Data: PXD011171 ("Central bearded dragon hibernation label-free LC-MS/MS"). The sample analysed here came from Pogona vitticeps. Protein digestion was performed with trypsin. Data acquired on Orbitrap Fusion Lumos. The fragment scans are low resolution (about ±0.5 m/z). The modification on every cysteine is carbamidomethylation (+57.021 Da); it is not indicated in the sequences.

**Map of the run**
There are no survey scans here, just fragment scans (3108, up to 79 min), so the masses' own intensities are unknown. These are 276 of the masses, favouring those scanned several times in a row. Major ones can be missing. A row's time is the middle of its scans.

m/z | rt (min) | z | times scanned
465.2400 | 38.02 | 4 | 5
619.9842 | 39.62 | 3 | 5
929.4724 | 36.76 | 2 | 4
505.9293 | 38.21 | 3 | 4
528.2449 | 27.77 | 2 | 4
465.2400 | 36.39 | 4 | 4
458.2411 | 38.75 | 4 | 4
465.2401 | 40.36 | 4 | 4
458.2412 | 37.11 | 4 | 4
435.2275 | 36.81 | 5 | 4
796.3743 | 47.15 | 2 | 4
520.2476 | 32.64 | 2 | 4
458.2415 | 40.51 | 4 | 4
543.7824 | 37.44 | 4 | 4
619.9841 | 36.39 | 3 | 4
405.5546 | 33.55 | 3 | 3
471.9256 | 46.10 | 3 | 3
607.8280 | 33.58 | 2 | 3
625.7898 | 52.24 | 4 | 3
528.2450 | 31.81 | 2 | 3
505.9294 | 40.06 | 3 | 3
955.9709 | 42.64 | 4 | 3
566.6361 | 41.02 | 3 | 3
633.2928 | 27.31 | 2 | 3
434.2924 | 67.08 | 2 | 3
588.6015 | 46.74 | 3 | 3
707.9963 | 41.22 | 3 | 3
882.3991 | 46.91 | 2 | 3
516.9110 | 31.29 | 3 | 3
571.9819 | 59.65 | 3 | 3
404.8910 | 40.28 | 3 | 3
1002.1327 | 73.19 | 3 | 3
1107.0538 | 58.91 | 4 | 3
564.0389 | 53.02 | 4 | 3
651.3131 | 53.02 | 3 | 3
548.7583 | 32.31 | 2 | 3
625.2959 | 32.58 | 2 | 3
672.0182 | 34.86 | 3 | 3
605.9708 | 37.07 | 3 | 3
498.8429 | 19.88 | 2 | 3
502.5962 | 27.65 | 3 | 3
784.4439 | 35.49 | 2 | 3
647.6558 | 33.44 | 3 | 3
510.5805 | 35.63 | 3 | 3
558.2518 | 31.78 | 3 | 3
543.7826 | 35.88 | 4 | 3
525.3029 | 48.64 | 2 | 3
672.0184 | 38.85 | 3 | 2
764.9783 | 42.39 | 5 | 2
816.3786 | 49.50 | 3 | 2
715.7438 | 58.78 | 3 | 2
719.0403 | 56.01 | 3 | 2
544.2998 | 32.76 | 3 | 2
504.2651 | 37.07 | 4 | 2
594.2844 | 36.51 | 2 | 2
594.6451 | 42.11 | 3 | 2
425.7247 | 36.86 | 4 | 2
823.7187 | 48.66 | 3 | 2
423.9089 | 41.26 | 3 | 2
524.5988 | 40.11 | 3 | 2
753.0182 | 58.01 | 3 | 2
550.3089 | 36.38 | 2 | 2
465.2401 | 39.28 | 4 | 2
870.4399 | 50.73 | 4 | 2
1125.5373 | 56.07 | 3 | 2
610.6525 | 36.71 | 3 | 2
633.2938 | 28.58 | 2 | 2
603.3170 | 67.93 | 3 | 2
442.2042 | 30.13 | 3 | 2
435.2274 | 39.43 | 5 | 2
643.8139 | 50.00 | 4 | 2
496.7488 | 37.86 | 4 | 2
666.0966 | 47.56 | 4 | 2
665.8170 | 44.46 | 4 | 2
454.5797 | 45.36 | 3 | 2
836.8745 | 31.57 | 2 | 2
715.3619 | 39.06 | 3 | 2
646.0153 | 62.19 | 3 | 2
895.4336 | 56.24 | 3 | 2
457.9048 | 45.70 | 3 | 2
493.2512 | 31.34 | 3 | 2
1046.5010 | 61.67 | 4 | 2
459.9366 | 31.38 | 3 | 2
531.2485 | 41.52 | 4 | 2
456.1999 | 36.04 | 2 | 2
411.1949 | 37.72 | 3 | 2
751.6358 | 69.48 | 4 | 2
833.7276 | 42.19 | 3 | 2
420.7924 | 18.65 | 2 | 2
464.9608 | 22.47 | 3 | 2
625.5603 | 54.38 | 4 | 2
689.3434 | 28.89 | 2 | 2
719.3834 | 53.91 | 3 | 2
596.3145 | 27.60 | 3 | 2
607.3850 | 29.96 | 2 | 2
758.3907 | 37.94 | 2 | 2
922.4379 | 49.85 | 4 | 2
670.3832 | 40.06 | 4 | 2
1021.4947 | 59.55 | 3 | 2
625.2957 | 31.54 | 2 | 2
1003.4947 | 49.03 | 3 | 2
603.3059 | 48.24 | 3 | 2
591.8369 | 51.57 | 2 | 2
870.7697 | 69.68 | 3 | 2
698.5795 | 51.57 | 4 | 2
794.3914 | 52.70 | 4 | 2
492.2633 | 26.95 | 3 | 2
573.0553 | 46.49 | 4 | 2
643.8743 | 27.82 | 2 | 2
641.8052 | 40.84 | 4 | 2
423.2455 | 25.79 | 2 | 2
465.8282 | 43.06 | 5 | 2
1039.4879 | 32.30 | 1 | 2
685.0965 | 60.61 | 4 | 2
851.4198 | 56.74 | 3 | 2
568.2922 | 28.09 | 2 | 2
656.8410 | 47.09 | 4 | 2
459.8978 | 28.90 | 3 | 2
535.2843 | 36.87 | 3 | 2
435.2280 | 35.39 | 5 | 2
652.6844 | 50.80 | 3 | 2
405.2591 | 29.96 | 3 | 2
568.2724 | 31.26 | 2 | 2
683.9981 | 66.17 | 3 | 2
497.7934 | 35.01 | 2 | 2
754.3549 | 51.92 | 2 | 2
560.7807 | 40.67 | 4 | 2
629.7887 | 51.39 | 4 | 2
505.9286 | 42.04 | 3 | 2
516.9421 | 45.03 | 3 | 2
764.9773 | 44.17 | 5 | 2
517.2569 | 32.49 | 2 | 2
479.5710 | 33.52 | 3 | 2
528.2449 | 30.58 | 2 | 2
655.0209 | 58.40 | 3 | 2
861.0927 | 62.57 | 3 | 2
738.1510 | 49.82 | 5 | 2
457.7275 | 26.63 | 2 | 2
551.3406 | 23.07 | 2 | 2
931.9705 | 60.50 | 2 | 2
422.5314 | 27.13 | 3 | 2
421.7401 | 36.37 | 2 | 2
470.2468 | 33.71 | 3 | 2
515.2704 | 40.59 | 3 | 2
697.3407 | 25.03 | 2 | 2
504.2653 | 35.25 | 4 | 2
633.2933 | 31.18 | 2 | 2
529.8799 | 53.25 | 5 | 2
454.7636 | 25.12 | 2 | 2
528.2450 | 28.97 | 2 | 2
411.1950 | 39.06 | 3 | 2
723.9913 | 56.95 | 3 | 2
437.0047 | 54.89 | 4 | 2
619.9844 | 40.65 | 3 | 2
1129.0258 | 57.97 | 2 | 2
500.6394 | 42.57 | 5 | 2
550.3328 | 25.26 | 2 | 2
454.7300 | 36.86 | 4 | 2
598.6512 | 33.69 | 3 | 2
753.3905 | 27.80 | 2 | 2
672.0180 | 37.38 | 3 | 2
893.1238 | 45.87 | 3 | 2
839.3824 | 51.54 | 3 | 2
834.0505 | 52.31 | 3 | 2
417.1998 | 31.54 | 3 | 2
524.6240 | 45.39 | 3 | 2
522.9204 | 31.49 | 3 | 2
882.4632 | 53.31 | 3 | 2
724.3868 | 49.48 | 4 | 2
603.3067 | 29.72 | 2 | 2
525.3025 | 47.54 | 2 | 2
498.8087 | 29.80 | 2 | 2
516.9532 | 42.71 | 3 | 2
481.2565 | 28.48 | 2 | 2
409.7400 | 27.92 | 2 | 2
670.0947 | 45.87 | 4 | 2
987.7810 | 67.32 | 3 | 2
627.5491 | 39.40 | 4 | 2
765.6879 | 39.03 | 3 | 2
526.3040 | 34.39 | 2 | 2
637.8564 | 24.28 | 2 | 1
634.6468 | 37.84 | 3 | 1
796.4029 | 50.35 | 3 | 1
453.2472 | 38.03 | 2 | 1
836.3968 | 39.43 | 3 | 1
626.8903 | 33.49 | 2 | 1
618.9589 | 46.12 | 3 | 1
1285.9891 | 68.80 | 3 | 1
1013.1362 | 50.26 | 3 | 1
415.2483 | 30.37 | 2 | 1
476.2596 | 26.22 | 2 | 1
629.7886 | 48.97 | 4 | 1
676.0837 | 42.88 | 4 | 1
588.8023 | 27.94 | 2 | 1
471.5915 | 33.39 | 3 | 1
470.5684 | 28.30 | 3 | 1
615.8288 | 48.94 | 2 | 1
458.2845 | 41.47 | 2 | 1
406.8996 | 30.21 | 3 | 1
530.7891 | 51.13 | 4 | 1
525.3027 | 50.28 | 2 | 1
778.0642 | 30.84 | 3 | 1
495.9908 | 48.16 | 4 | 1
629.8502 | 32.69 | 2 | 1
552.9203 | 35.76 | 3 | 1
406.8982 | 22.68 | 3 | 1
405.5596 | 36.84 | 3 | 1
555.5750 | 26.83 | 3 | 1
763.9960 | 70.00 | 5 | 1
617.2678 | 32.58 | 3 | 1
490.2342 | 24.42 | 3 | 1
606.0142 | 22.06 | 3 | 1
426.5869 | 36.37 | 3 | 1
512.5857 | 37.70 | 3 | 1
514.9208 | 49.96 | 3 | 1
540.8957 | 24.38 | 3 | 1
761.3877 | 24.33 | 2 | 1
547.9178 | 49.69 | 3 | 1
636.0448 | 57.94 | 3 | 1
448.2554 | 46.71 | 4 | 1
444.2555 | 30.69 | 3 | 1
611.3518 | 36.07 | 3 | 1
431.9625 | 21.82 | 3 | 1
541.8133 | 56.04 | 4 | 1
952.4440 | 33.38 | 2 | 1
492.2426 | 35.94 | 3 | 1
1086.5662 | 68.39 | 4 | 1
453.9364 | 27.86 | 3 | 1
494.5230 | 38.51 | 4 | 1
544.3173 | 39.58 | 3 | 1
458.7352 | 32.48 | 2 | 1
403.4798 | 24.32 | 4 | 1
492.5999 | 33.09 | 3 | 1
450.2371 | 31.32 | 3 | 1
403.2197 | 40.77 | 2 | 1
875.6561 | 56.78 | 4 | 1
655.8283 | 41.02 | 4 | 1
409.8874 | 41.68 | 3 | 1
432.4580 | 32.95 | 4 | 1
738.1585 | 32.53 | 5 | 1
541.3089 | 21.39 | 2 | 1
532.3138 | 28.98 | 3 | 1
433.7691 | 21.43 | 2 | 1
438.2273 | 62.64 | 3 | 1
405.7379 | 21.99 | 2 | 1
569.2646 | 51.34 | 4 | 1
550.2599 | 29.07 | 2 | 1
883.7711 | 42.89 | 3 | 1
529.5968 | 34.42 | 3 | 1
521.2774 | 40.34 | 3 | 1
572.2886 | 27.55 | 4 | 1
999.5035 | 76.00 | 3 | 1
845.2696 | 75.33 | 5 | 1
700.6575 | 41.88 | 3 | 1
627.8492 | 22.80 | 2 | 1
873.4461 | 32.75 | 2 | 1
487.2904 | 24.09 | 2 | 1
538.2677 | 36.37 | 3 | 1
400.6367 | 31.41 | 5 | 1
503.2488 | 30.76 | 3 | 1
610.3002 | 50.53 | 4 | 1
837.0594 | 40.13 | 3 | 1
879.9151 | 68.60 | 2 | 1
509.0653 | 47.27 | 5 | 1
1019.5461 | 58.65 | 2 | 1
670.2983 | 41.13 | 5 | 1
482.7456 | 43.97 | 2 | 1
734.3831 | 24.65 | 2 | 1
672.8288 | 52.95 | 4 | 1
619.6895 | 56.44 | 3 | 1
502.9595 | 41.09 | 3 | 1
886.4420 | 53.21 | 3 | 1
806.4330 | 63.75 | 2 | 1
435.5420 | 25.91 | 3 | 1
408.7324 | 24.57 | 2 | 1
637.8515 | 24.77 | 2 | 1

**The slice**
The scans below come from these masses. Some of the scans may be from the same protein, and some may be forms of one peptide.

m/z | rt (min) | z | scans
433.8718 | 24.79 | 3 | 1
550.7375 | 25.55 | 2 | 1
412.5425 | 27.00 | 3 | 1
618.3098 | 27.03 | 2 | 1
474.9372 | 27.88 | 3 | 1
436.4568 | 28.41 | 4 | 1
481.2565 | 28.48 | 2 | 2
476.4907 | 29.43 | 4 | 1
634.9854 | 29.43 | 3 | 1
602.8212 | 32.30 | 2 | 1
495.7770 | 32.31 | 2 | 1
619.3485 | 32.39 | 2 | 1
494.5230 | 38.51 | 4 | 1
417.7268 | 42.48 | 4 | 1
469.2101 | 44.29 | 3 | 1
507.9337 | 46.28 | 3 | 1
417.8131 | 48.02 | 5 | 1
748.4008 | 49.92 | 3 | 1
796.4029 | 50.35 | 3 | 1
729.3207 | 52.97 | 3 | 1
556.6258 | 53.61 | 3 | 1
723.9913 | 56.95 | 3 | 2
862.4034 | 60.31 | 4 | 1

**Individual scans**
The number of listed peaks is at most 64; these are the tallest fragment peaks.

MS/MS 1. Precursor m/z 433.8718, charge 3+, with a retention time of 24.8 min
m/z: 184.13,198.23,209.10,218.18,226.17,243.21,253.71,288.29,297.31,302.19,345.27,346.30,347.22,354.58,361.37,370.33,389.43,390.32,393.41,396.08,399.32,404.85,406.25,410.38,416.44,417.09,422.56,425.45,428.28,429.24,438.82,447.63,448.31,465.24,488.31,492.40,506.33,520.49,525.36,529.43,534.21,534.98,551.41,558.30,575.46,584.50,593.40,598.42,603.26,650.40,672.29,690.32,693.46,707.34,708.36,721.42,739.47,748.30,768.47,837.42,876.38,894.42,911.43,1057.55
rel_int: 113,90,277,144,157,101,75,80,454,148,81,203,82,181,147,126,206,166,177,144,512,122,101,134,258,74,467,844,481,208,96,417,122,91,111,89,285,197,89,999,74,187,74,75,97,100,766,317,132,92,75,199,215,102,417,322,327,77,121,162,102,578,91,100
Sequences that fit:
- NKYGEDSCKAK (very strong)
Protein: Titin (TTN, A0ABM5EUM0)
Ions assigned: 218.18 -> y2 | 226.17 -> b2-NH3 | 243.21 -> b2 | 253.71 -> y4^2+ | 297.31 -> y5^2+ | 345.27 -> b6-H2O^2+ | 346.30 -> y3 | 354.58 -> y6^2+ or b6^2+ | 406.25 -> b3 | 410.38 -> y7-H2O^2+ | 428.28 -> parent-H2O^3+ | 447.63 -> y8^2+ | 488.31 -> y4-H2O | 506.33 -> y4 | 529.43 -> y9^2+ | 584.50 -> y10-H2O^2+ | 593.40 -> y5 or y10^2+ | 707.34 -> b6 | 708.36 -> y6 | 837.42 -> y7 | 894.42 -> y8 | 1057.55 -> y9

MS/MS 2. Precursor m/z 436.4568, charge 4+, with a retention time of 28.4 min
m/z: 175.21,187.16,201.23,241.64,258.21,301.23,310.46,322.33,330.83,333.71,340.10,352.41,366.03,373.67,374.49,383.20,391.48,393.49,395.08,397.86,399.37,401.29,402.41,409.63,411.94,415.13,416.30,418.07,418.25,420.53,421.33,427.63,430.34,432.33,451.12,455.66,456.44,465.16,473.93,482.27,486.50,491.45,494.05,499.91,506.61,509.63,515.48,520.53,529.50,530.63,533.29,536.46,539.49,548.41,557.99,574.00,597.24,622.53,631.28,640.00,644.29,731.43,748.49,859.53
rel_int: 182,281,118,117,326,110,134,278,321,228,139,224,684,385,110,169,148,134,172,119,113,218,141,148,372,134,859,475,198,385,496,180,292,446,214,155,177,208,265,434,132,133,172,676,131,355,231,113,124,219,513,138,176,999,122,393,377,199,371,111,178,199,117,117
Sequences that fit: unidentified

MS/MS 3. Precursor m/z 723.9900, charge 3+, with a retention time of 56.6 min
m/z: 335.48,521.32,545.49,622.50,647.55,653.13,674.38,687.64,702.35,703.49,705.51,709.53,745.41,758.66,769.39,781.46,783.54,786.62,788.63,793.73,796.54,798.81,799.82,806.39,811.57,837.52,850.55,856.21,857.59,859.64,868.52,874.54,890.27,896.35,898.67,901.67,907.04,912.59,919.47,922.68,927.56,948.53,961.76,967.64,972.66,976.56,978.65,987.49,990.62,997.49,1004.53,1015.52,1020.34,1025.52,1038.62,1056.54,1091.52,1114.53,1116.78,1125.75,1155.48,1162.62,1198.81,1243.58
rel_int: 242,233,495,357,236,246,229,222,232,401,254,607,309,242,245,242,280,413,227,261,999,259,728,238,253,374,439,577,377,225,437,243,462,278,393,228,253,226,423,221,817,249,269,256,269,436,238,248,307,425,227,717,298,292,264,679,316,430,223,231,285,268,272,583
Sequences that fit:
- SMSSMKESFVEMSSTSVMGK (very strong)
Protein: Titin (TTN, A0ABM5EUM0)
Ions assigned: 521.32 -> y5 | 622.50 -> y6 or b11^2+ | 709.53 -> y7 | 781.46 -> b7 | 796.54 -> y8 | 868.52 -> b8 | 927.56 -> y9 | 967.64 -> y18-H2O^2+ | 976.56 -> y18^2+ | 997.49 -> b9-H2O | 1015.52 -> b9 | 1038.62 -> y10-H2O | 1056.54 -> y10 | 1114.53 -> b10 | 1243.58 -> b11

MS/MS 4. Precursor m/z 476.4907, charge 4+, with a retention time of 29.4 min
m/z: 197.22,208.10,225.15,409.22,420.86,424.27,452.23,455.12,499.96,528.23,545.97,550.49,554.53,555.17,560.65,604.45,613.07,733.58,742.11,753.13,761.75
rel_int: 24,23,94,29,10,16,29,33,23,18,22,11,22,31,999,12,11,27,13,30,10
Sequences that fit:
- SHPVEEPERRSPTPER (strong)
Protein: Titin (TTN, A0ABM5EUM0)
Ions assigned: 197.22 -> a2 | 225.15 -> b2 | 409.22 -> y10^3+ | 452.23 -> y11^3+ | 499.96 -> y8^2+ | 560.65 -> y14^3+

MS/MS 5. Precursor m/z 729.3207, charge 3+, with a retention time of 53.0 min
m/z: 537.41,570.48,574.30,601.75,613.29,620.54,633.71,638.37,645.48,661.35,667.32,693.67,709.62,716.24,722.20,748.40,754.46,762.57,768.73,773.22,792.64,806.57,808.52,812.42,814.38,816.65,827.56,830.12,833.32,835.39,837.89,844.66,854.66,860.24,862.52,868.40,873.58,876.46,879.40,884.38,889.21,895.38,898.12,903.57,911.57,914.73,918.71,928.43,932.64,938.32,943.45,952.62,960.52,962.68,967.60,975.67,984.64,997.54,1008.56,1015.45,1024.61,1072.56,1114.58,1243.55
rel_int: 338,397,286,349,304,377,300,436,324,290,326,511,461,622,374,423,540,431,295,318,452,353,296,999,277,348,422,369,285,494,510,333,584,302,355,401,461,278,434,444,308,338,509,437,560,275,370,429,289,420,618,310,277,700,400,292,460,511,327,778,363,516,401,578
Relative to scan 3, the neutral mass is about 15.99 Da heavier. The peaks in common include that scan's b8, b9, b10 and b11. Moved by the same mass, divided by the ion's charge: scan 3's y8 to 812.42, y9 to 943.45, y10 to 1072.56, y18^2+ to 984.64.
Sequences that fit:
- SMSSMKESFVEMSSTSVM(+15.99)GK (strong)
Protein: Titin (TTN, A0ABM5EUM0)
Ions assigned: 638.37 -> y6 | 812.42 -> y8 | 868.40 -> b8 | 918.71 -> b17^2+ | 943.45 -> y9 | 975.67 -> y18-H2O^2+ | 984.64 -> y18^2+ | 1015.45 -> b9 | 1072.56 -> y10 | 1114.58 -> b10 | 1243.55 -> b11

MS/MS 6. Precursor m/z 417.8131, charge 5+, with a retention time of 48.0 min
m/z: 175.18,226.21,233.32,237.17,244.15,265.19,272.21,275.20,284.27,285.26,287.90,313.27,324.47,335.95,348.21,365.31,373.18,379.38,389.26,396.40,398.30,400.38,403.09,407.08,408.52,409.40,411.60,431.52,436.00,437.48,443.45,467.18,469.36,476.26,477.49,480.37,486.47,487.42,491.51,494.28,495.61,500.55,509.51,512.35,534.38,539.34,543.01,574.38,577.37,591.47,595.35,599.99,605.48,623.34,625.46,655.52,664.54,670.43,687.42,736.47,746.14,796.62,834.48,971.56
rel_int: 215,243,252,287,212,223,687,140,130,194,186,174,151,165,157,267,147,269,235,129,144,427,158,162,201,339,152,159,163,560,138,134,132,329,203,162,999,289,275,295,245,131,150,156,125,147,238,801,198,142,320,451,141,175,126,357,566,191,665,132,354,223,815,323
Sequences that fit:
- SDKYTYENLHFLSSKPR (very strong)
Protein: Myozenin-2 (MYOZ2, A0A6J0STT9)
Ions assigned: 175.18 -> y1 | 244.15 -> y4^2+ | 272.21 -> y2 | 287.90 -> y5^2+ | 400.38 -> y3 | 469.36 -> y4-H2O | 476.26 -> b4-H2O | 486.47 -> y8^2+ | 494.28 -> b4 | 543.01 -> y9^2+ | 574.38 -> y5 | 595.35 -> b5 | 599.99 -> y10^2+ | 664.54 -> y11^2+ | 670.43 -> y6-NH3 | 687.42 -> y6 | 746.14 -> y12^2+ | 796.62 -> y13^2+ | 834.48 -> y7 | 971.56 -> y8

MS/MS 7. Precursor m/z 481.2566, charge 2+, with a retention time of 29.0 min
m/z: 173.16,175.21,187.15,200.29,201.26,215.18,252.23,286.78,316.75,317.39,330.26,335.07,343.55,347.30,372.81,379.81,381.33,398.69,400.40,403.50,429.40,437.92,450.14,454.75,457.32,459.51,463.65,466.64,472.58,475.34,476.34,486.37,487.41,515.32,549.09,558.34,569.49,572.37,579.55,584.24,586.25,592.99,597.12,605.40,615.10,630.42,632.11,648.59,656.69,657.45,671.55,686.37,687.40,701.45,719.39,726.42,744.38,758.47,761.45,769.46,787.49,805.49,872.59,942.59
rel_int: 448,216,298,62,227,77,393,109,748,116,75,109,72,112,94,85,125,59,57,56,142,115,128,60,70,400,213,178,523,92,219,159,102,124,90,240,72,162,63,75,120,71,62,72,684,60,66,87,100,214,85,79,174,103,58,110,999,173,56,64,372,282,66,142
Sequences that fit:
- SLEERATR (very strong)
Protein: Titin (TTN, A0ABM5EUM0)
Ions assigned: 173.16 -> a2 | 175.21 -> y1 | 201.26 -> b2 | 252.23 -> y4^2+ | 316.75 -> y5^2+ | 347.30 -> y3 | 381.33 -> y6^2+ | 437.92 -> y7^2+ | 459.51 -> b4 | 472.58 -> parent-H2O^2+ | 486.37 -> y4-NH3 | 686.37 -> b6 | 761.45 -> y6 | 769.46 -> b7-H2O | 787.49 -> b7

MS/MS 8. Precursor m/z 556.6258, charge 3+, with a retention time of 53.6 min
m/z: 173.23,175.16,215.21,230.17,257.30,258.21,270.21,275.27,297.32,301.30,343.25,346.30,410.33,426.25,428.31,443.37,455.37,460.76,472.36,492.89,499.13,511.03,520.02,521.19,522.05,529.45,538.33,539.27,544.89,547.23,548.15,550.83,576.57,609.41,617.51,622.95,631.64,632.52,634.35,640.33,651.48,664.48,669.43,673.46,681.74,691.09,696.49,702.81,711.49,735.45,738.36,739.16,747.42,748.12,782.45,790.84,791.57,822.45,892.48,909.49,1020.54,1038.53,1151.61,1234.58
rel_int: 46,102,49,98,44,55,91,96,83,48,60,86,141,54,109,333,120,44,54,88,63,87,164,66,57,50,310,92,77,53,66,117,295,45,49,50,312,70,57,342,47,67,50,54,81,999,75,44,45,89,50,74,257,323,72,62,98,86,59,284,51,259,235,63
Sequences that fit:
- SSLTQLESSTSRMIK (very strong)
Protein: Titin (TTN, A0ABM5EUM0)
Ions assigned: 175.16 -> b2 | 270.21 -> b3-H2O | 455.37 -> y8^2+ | 520.02 -> y9^2+ | 547.23 -> y4 | 550.83 -> parent-H2O^3+ | 576.57 -> y10^2+ | 634.35 -> y5 | 640.33 -> y11^2+ | 691.09 -> y12^2+ | 735.45 -> y6 | 738.36 -> y13-H2O^2+ | 747.42 -> y13^2+ | 790.84 -> y14^2+ | 822.45 -> y7 | 892.48 -> y8-NH3 | 909.49 -> y8 | 1020.54 -> y9-H2O | 1038.53 -> y9 | 1151.61 -> y10

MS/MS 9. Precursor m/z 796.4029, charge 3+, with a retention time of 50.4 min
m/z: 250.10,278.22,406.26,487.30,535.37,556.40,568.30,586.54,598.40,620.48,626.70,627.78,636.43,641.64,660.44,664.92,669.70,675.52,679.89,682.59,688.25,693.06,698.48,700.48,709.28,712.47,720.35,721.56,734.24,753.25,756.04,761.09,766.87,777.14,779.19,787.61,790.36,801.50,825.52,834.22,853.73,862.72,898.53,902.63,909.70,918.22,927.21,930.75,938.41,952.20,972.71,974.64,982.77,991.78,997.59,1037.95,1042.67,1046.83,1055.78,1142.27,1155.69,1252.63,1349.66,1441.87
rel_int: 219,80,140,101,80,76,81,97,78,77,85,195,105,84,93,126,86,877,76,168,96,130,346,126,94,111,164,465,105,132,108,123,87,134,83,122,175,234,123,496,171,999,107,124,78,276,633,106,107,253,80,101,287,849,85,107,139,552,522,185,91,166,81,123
Sequences that fit:
- NYQEEGPQGNDILKTNVAQIR (very strong)
Protein: AMP deaminase (AMPD1, A0A6J0SMJ4)
Ions assigned: 250.10 -> a2 | 278.22 -> b2 | 406.26 -> b3 | 487.30 -> y4 | 535.37 -> b4 | 556.40 -> y15^3+ | 586.54 -> y5 | 693.06 -> y12^2+ | 700.48 -> y6 | 721.56 -> y13^2+ | 801.50 -> y7 | 834.22 -> y15^2+ | 853.73 -> y16-H2O^2+ | 862.72 -> y16^2+ | 927.21 -> y17^2+ | 982.77 -> y18-H2O^2+ | 991.78 -> y18^2+ | 1042.67 -> y9 | 1046.83 -> y19-H2O^2+ | 1055.78 -> y19^2+ | 1155.69 -> y10 | 1441.87 -> y13

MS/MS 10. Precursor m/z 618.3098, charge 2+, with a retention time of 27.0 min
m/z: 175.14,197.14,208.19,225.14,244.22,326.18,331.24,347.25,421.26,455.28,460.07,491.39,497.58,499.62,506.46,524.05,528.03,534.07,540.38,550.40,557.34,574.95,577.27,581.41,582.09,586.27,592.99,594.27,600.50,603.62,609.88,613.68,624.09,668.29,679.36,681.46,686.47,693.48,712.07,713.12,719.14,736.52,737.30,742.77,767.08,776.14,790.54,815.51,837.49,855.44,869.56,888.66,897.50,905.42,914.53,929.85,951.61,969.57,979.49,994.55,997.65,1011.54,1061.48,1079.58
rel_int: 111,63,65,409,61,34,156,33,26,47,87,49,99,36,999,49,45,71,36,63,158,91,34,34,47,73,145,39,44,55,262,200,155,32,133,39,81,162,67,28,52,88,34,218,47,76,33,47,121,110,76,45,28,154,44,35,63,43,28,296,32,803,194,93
Sequences that fit:
- SHPVEEPERR (very strong)
Protein: Titin (TTN, A0ABM5EUM0)
Ions assigned: 175.14 -> y1 | 197.14 -> a2 | 225.14 -> b2 | 331.24 -> y2 | 421.26 -> b4 | 506.46 -> y8^2+ | 540.38 -> y4-NH3 | 550.40 -> b5 | 557.34 -> y4 | 574.95 -> y9^2+ | 668.29 -> y5-H2O | 679.36 -> b6 | 686.47 -> y5 | 815.51 -> y6 | 897.50 -> y7-NH3 | 905.42 -> b8 | 914.53 -> y7 | 994.55 -> y8-NH3 | 1011.54 -> y8 | 1061.48 -> b9

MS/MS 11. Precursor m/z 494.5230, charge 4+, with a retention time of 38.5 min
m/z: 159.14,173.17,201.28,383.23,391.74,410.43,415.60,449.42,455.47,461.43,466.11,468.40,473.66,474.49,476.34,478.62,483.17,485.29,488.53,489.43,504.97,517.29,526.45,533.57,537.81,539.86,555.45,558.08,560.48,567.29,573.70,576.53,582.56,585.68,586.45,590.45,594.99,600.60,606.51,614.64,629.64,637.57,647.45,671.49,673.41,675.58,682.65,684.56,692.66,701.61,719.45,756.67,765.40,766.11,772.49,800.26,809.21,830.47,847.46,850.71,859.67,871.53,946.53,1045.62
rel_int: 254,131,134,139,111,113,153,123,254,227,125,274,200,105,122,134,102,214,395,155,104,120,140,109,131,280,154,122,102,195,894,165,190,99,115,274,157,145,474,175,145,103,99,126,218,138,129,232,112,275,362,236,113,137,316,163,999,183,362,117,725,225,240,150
Sequences that fit:
- SAVTSQEKVVVQEESVKK (very strong)
Protein: Titin (TTN, A0ABM5EUM0)
Ions assigned: 159.14 -> b2 | 461.43 -> y4 | 466.11 -> b9^2+ | 573.70 -> y15^3+ | 590.45 -> y5 | 606.51 -> y16^3+ | 684.56 -> b13-H2O^2+ | 701.61 -> y12^2+ | 719.45 -> y6 | 765.40 -> y13^2+ | 809.21 -> y14^2+ | 830.47 -> y7-NH3 | 847.46 -> y7 | 859.67 -> y15^2+ | 946.53 -> y8 | 1045.62 -> y9

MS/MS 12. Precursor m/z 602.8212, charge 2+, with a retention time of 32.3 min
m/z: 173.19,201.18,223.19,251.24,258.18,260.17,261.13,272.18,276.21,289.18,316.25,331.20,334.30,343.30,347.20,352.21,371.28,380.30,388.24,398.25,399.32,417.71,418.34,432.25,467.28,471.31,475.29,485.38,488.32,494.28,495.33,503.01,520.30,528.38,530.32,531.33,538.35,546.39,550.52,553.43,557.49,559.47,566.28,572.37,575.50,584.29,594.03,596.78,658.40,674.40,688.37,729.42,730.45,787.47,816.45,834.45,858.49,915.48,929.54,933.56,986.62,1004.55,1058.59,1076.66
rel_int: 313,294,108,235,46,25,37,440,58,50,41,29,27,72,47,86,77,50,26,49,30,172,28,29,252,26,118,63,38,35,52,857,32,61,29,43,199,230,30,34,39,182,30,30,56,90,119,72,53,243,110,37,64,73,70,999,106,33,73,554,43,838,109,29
Sequences that fit: no peptide assigned

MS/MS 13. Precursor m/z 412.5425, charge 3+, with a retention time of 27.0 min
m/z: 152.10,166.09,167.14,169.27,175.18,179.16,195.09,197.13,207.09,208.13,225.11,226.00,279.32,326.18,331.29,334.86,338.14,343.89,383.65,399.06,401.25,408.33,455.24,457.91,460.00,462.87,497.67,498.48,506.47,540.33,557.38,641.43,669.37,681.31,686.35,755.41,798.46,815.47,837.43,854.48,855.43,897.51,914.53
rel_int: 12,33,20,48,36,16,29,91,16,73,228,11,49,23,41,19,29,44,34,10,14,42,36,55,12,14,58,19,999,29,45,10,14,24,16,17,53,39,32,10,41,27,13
Same neutral mass as scan 10, in a different charge state and at about the same time. Recurring here: scan 10's b2, y1, y2, y4, y6, y7 and y8^2+.
Sequences that fit:
- SHPVEEPERR (very strong)
Protein: Titin (TTN, A0ABM5EUM0)
Ions assigned: 166.09 -> y2^2+ | 175.18 -> y1 | 197.13 -> a2 | 225.11 -> b2 | 279.32 -> y4^2+ | 331.29 -> y2 | 343.89 -> y5^2+ | 408.33 -> y6^2+ | 457.91 -> y7^2+ | 506.47 -> y8^2+ | 540.33 -> y4-NH3 | 557.38 -> y4 | 798.46 -> y6-NH3 | 815.47 -> y6 | 897.51 -> y7-NH3 | 914.53 -> y7

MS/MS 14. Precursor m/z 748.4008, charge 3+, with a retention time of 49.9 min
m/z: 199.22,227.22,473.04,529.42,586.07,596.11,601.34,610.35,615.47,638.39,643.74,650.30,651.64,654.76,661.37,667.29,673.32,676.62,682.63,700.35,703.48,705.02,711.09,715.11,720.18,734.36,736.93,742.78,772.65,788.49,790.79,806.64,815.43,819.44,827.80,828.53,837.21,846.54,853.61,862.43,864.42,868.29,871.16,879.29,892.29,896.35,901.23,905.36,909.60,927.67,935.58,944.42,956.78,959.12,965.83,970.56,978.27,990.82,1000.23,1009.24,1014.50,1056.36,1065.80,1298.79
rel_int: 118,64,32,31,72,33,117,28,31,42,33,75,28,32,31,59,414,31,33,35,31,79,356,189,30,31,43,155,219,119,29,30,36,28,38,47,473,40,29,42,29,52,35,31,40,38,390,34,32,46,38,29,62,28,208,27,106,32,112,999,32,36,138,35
Sequences that fit:
- ILSEKEDEELLRPVTTSQR (very strong)
Protein: Titin (TTN, A0ABM5EUM0)
Ions assigned: 199.22 -> a2 | 227.22 -> b2 | 529.42 -> y9^2+ | 586.07 -> y10^2+ | 601.34 -> y15^3+ | 673.32 -> y17^3+ | 700.35 -> b6 | 711.09 -> y18^3+ | 715.11 -> y12^2+ | 742.78 -> parent-H2O^3+ | 772.65 -> y13^2+ | 788.49 -> y7 | 815.43 -> b7 | 837.21 -> y14^2+ | 901.23 -> y15^2+ | 965.83 -> y16^2+ | 1000.23 -> y17-H2O^2+ | 1009.24 -> y17^2+ | 1065.80 -> y18^2+

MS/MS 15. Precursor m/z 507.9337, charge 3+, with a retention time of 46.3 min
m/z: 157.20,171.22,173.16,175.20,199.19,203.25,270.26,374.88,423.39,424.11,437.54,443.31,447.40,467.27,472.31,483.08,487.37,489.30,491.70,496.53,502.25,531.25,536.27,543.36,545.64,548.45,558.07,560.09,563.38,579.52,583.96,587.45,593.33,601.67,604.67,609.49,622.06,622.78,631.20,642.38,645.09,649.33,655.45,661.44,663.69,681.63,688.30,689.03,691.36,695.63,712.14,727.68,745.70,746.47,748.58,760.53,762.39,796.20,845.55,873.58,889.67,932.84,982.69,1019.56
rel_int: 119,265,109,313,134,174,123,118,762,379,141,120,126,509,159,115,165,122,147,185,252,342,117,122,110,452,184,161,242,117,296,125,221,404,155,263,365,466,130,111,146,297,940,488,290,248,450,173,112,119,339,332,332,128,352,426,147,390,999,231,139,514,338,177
Sequences that fit:
- CCSGAIIVLTKSGR (very strong)
Protein: Pyruvate kinase (PKM, A0A6J0TE35)
Ions assigned: 157.20 -> y1-H2O | 175.20 -> y1 | 437.54 -> y8^2+ | 447.40 -> y4 | 502.25 -> parent-H2O^3+ | 536.27 -> b5 | 548.45 -> y5 | 558.07 -> y11^2+ | 601.67 -> y12^2+ | 631.20 -> b6-H2O | 649.33 -> b6 | 661.44 -> y6 | 681.63 -> y13^2+ | 760.53 -> y7 | 762.39 -> b7 | 873.58 -> y8

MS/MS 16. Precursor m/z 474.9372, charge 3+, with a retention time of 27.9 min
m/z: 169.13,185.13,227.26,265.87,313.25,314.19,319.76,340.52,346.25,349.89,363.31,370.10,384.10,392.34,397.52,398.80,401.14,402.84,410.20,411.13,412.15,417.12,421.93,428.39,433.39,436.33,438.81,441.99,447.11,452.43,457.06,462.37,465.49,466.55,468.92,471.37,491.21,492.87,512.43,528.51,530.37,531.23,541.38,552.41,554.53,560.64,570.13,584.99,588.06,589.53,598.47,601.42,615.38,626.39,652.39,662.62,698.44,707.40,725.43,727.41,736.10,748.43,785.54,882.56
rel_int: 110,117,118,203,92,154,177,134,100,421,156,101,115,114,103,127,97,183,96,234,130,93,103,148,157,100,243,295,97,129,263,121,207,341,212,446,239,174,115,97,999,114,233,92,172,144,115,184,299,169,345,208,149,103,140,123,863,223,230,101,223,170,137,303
Sequences that fit:
- VKSPEPSPAPSKAK (very strong)
Protein: Titin (TTN, A0ABM5EUM0)
Ions assigned: 265.87 -> y5^2+ | 319.76 -> b6^2+ | 346.25 -> y3 | 349.89 -> y7^2+ | 363.31 -> b7^2+ | 433.39 -> y4 | 441.99 -> y9^2+ or y13^3+ | 530.37 -> y5 | 531.23 -> y5 isotope | 541.38 -> b5 | 598.47 -> y12^2+ | 601.42 -> y6 | 662.62 -> y13^2+ | 698.44 -> y7 | 707.40 -> b7-H2O | 725.43 -> b7 | 785.54 -> y8 | 882.56 -> y9

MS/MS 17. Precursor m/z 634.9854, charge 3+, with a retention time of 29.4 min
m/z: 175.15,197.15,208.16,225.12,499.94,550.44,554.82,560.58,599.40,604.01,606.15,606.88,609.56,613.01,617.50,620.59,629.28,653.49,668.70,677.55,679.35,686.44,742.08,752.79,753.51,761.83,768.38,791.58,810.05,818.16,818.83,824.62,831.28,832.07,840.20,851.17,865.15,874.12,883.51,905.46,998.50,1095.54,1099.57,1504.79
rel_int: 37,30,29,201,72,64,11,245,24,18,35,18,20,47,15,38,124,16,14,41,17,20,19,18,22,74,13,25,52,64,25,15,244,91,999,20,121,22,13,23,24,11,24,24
The same neutral mass as scan 4, in a different charge state and at about the same time. Shared peaks include scan 4's b2, y8^2+ and y14^3+.
Sequences that fit:
- SHPVEEPERRSPTPER (very strong)
Protein: Titin (TTN, A0ABM5EUM0)
Ions assigned: 175.15 -> y1 | 197.15 -> a2 | 225.12 -> b2 | 499.94 -> y8^2+ | 550.44 -> b5 | 560.58 -> y14^3+ | 599.40 -> y5 | 606.15 -> y15^3+ | 613.01 -> y10^2+ | 629.28 -> parent-H2O^3+ | 677.55 -> y11^2+ | 679.35 -> b6 | 831.28 -> y14-H2O^2+ or y14-NH3^2+ | 840.20 -> y14^2+ | 865.15 -> b15^2+ | 905.46 -> b8 | 998.50 -> y8

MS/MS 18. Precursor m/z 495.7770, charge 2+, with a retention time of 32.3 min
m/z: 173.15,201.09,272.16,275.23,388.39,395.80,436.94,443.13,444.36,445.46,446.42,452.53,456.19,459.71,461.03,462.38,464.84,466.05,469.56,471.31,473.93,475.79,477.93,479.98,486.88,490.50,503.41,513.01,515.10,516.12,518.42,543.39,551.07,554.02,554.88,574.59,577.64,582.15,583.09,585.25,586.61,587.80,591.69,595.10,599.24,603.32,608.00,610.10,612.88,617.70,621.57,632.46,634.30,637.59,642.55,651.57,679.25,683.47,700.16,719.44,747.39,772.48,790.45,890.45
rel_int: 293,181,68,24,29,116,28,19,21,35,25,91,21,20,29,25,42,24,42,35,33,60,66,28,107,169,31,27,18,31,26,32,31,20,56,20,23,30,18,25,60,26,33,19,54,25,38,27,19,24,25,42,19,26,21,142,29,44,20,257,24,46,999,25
Sequences that fit:
- SLASEDIKK (very strong)
Protein: Titin (TTN, A0ABM5EUM0)
Ions assigned: 173.15 -> a2 | 201.09 -> b2 | 272.16 -> b3 | 275.23 -> y2 | 388.39 -> y3 | 395.80 -> y7^2+ | 452.53 -> y8^2+ | 486.88 -> parent-H2O^2+ | 503.41 -> y4 | 585.25 -> b6-H2O | 603.32 -> b6 | 632.46 -> y5 | 719.44 -> y6 | 772.48 -> y7-H2O | 790.45 -> y7

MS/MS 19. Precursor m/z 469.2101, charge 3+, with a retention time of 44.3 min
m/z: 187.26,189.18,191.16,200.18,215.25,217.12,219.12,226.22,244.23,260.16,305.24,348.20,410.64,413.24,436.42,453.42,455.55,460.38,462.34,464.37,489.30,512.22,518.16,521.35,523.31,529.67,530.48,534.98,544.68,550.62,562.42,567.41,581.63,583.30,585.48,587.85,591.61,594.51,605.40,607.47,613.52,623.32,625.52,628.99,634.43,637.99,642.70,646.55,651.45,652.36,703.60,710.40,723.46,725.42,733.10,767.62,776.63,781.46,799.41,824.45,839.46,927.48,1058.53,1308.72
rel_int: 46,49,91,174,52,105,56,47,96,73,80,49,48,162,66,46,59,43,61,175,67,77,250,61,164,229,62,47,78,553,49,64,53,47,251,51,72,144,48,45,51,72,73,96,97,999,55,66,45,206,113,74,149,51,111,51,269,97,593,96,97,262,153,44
Sequences that fit:
- MSEMKFESMSAK (very strong)
Protein: Titin (TTN, A0ABM5EUM0)
Ions assigned: 191.16 -> a2 | 200.18 -> y2-H2O | 219.12 -> b2 | 305.24 -> y3 | 348.20 -> b3 | 464.37 -> y8^2+ | 523.31 -> y5 | 529.67 -> y9^2+ | 585.48 -> y10-H2O^2+ | 594.51 -> y10^2+ | 628.99 -> y11-H2O^2+ | 637.99 -> y11^2+ | 652.36 -> y6 | 799.41 -> y7 | 927.48 -> y8 | 1058.53 -> y9

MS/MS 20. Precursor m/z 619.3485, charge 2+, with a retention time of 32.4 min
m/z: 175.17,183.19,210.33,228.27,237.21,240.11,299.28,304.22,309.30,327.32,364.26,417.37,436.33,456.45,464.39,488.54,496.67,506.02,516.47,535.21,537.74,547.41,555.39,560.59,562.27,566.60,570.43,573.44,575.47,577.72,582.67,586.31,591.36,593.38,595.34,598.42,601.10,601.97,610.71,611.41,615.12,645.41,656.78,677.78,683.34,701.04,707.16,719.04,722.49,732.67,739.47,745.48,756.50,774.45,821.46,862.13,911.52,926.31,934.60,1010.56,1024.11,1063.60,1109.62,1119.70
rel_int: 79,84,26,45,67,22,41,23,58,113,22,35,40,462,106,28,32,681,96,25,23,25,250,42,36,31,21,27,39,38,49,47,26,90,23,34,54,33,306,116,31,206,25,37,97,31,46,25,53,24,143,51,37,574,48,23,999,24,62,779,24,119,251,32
Sequences that fit:
- KVVHEEVIER (very strong)
Protein: Titin (TTN, A0ABM5EUM0)
Ions assigned: 175.17 -> y1 | 210.33 -> b2-H2O | 228.27 -> b2 | 299.28 -> a3 | 304.22 -> y2 | 309.30 -> b3-H2O | 327.32 -> b3 | 417.37 -> y3 | 436.33 -> a4 | 456.45 -> y7^2+ | 464.39 -> b4 | 506.02 -> y8^2+ | 516.47 -> y4 | 555.39 -> y9^2+ | 575.47 -> b5-H2O | 593.38 -> b5 | 610.71 -> parent-H2O^2+ | 645.41 -> y5 | 722.49 -> b6 | 756.50 -> y6-H2O | 774.45 -> y6 | 821.46 -> b7 | 911.52 -> y7 | 934.60 -> b8 | 1010.56 -> y8 | 1063.60 -> b9 | 1109.62 -> y9

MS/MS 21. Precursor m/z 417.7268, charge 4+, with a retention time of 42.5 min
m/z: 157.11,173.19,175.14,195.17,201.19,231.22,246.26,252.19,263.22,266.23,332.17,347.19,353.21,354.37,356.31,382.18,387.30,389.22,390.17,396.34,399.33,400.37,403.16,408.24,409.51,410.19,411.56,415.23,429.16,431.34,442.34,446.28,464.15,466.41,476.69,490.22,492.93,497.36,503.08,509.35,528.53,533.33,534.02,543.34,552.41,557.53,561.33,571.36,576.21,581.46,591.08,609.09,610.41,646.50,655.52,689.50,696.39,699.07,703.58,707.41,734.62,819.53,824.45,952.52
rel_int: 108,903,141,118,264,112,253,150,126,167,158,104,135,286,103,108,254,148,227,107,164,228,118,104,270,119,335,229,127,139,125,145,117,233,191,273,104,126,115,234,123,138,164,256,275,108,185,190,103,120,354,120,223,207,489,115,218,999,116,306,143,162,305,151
Relative to scan 18, the neutral mass is about 677.34 Da heavier. Recurring here: scan 18's b2. Shifted by that mass, divided by the ion's charge: scan 18's y2 to 952.52 (y8 here), y7^2+ to 734.62 (y13^2+ here).
Sequences that fit:
- SLASEDIKKSYAEVK (very strong)
Protein: Titin (TTN, A0ABM5EUM0)
Ions assigned: 173.19 -> a2 | 201.19 -> b2 | 246.26 -> y2 | 446.28 -> y4 | 533.33 -> y9^2+ | 591.08 -> y10^2+ | 655.52 -> y11^2+ | 696.39 -> y6 | 699.07 -> y12^2+ | 734.62 -> y13^2+ | 824.45 -> y7 | 952.52 -> y8

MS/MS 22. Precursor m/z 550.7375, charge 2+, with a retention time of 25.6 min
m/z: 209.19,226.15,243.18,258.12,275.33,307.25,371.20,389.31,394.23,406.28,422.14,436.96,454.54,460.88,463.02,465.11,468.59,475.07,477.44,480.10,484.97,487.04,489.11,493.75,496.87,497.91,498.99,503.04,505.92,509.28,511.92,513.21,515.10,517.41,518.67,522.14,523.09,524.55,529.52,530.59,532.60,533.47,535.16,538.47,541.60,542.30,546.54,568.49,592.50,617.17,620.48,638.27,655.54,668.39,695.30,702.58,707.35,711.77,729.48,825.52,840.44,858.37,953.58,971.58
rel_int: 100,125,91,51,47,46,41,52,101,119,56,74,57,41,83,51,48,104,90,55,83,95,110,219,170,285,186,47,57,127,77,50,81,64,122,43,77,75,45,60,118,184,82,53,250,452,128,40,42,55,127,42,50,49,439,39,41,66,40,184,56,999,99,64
Relative to scan 1, the neutral mass is about 199.13 Da lighter. Shared peaks include scan 1's b2, b3 and b6. Moved by the same mass: scan 1's y4 to 307.25 (y2 here), y6 to 509.28 (y4 here), y7 to 638.27 (y5 here), y8 to 695.30 (y6 here), y9 to 858.37 (y7 here).
Sequences that fit:
- NKYGEDSCK (very strong)
Protein: Titin (TTN, A0ABM5EUM0)
Ions assigned: 226.15 -> b2-NH3 | 243.18 -> b2 | 307.25 -> y2 | 389.31 -> b3-NH3 | 394.23 -> y3 | 406.28 -> b3 | 493.75 -> y8^2+ | 509.28 -> y4 | 541.60 -> parent-H2O^2+ | 638.27 -> y5 | 695.30 -> y6 | 707.35 -> b6 | 840.44 -> y7-H2O | 858.37 -> y7

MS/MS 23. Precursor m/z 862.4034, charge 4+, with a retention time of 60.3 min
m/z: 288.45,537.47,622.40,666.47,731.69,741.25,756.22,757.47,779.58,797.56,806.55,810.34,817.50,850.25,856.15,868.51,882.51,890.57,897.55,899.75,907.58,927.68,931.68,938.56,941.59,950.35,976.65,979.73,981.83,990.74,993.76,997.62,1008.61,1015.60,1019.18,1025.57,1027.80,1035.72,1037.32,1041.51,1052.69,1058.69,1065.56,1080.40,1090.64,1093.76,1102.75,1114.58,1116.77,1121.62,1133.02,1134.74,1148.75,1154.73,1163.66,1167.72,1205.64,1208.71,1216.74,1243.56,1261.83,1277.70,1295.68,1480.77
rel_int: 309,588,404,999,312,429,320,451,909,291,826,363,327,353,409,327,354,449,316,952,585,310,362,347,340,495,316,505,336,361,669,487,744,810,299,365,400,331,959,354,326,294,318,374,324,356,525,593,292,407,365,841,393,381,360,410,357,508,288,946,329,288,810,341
Against scan 3, the neutral mass is about 1276.64 Da heavier. The peaks in common include that scan's b8, b9, b10 and b11.
Sequences that fit:
- SMSSMKESFVEMSSTSVMGKSSLTQLESSTSR (very strong)
Protein: Titin (TTN, A0ABM5EUM0)
Ions assigned: 537.47 -> y5 | 622.40 -> b11^2+ | 666.47 -> y6 | 731.69 -> b13^2+ | 779.58 -> y7 | 797.56 -> y15-H2O^2+ | 856.15 -> y16^2+ | 868.51 -> b8 | 899.75 -> y17^2+ | 907.58 -> y8 | 950.35 -> y18^2+ | 993.76 -> y19^2+ | 1008.61 -> y9 | 1015.60 -> b9 | 1019.18 -> y28^3+ | 1037.32 -> y20^2+ | 1102.75 -> y21^2+ | 1114.58 -> b10 | 1121.62 -> y10 | 1163.66 -> b22^2+ | 1208.71 -> y11 | 1216.74 -> y23^2+ | 1243.56 -> b11 | 1277.70 -> y12-H2O | 1295.68 -> y12 | 1480.77 -> y14

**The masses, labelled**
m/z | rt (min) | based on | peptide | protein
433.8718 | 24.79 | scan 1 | NKYGEDSCKAK | TTN
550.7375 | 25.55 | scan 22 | NKYGEDSCK | TTN
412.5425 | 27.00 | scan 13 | SHPVEEPERR | TTN
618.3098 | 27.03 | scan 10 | SHPVEEPERR | TTN
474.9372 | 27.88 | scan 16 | VKSPEPSPAPSKAK | TTN
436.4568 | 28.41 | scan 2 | not assigned | -
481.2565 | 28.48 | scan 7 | SLEERATR | TTN
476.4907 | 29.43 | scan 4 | SHPVEEPERRSPTPER | TTN
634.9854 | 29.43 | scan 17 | SHPVEEPERRSPTPER | TTN
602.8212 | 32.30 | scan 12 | not assigned | -
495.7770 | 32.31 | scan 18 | SLASEDIKK | TTN
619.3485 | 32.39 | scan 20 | KVVHEEVIER | TTN
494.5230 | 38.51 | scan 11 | SAVTSQEKVVVQEESVKK | TTN
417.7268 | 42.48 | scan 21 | SLASEDIKKSYAEVK | TTN
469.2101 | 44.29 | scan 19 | MSEMKFESMSAK | TTN
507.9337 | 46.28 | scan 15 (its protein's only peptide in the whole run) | CCSGAIIVLTKSGR | PKM (rests on one peptide)
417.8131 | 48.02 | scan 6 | SDKYTYENLHFLSSKPR | MYOZ2
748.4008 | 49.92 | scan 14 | ILSEKEDEELLRPVTTSQR | TTN
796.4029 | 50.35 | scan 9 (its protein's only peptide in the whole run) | NYQEEGPQGNDILKTNVAQIR | AMPD1 (rests on one peptide)
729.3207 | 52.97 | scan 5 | SMSSMKESFVEMSSTSVM(+15.99)GK | TTN
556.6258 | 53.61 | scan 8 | SSLTQLESSTSRMIK | TTN
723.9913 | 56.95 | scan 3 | SMSSMKESFVEMSSTSVMGK | TTN
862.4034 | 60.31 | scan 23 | SMSSMKESFVEMSSTSVMGKSSLTQLESSTSR | TTN

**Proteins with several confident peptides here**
- Scans 1, 3, 4, 5, 7, 8, 10, 11, 13, 14, 16, 17, 18, 19, 20, 21, 22 and 23: 15 peptides of Titin (TTN, A0ABM5EUM0). These scans cover residues 10338-10347, 33844-33854, 34272-34290, 34371-34386, 34618-34625, 34758-34771, 34912-34944 and 35171-35217 of its 35318 residues.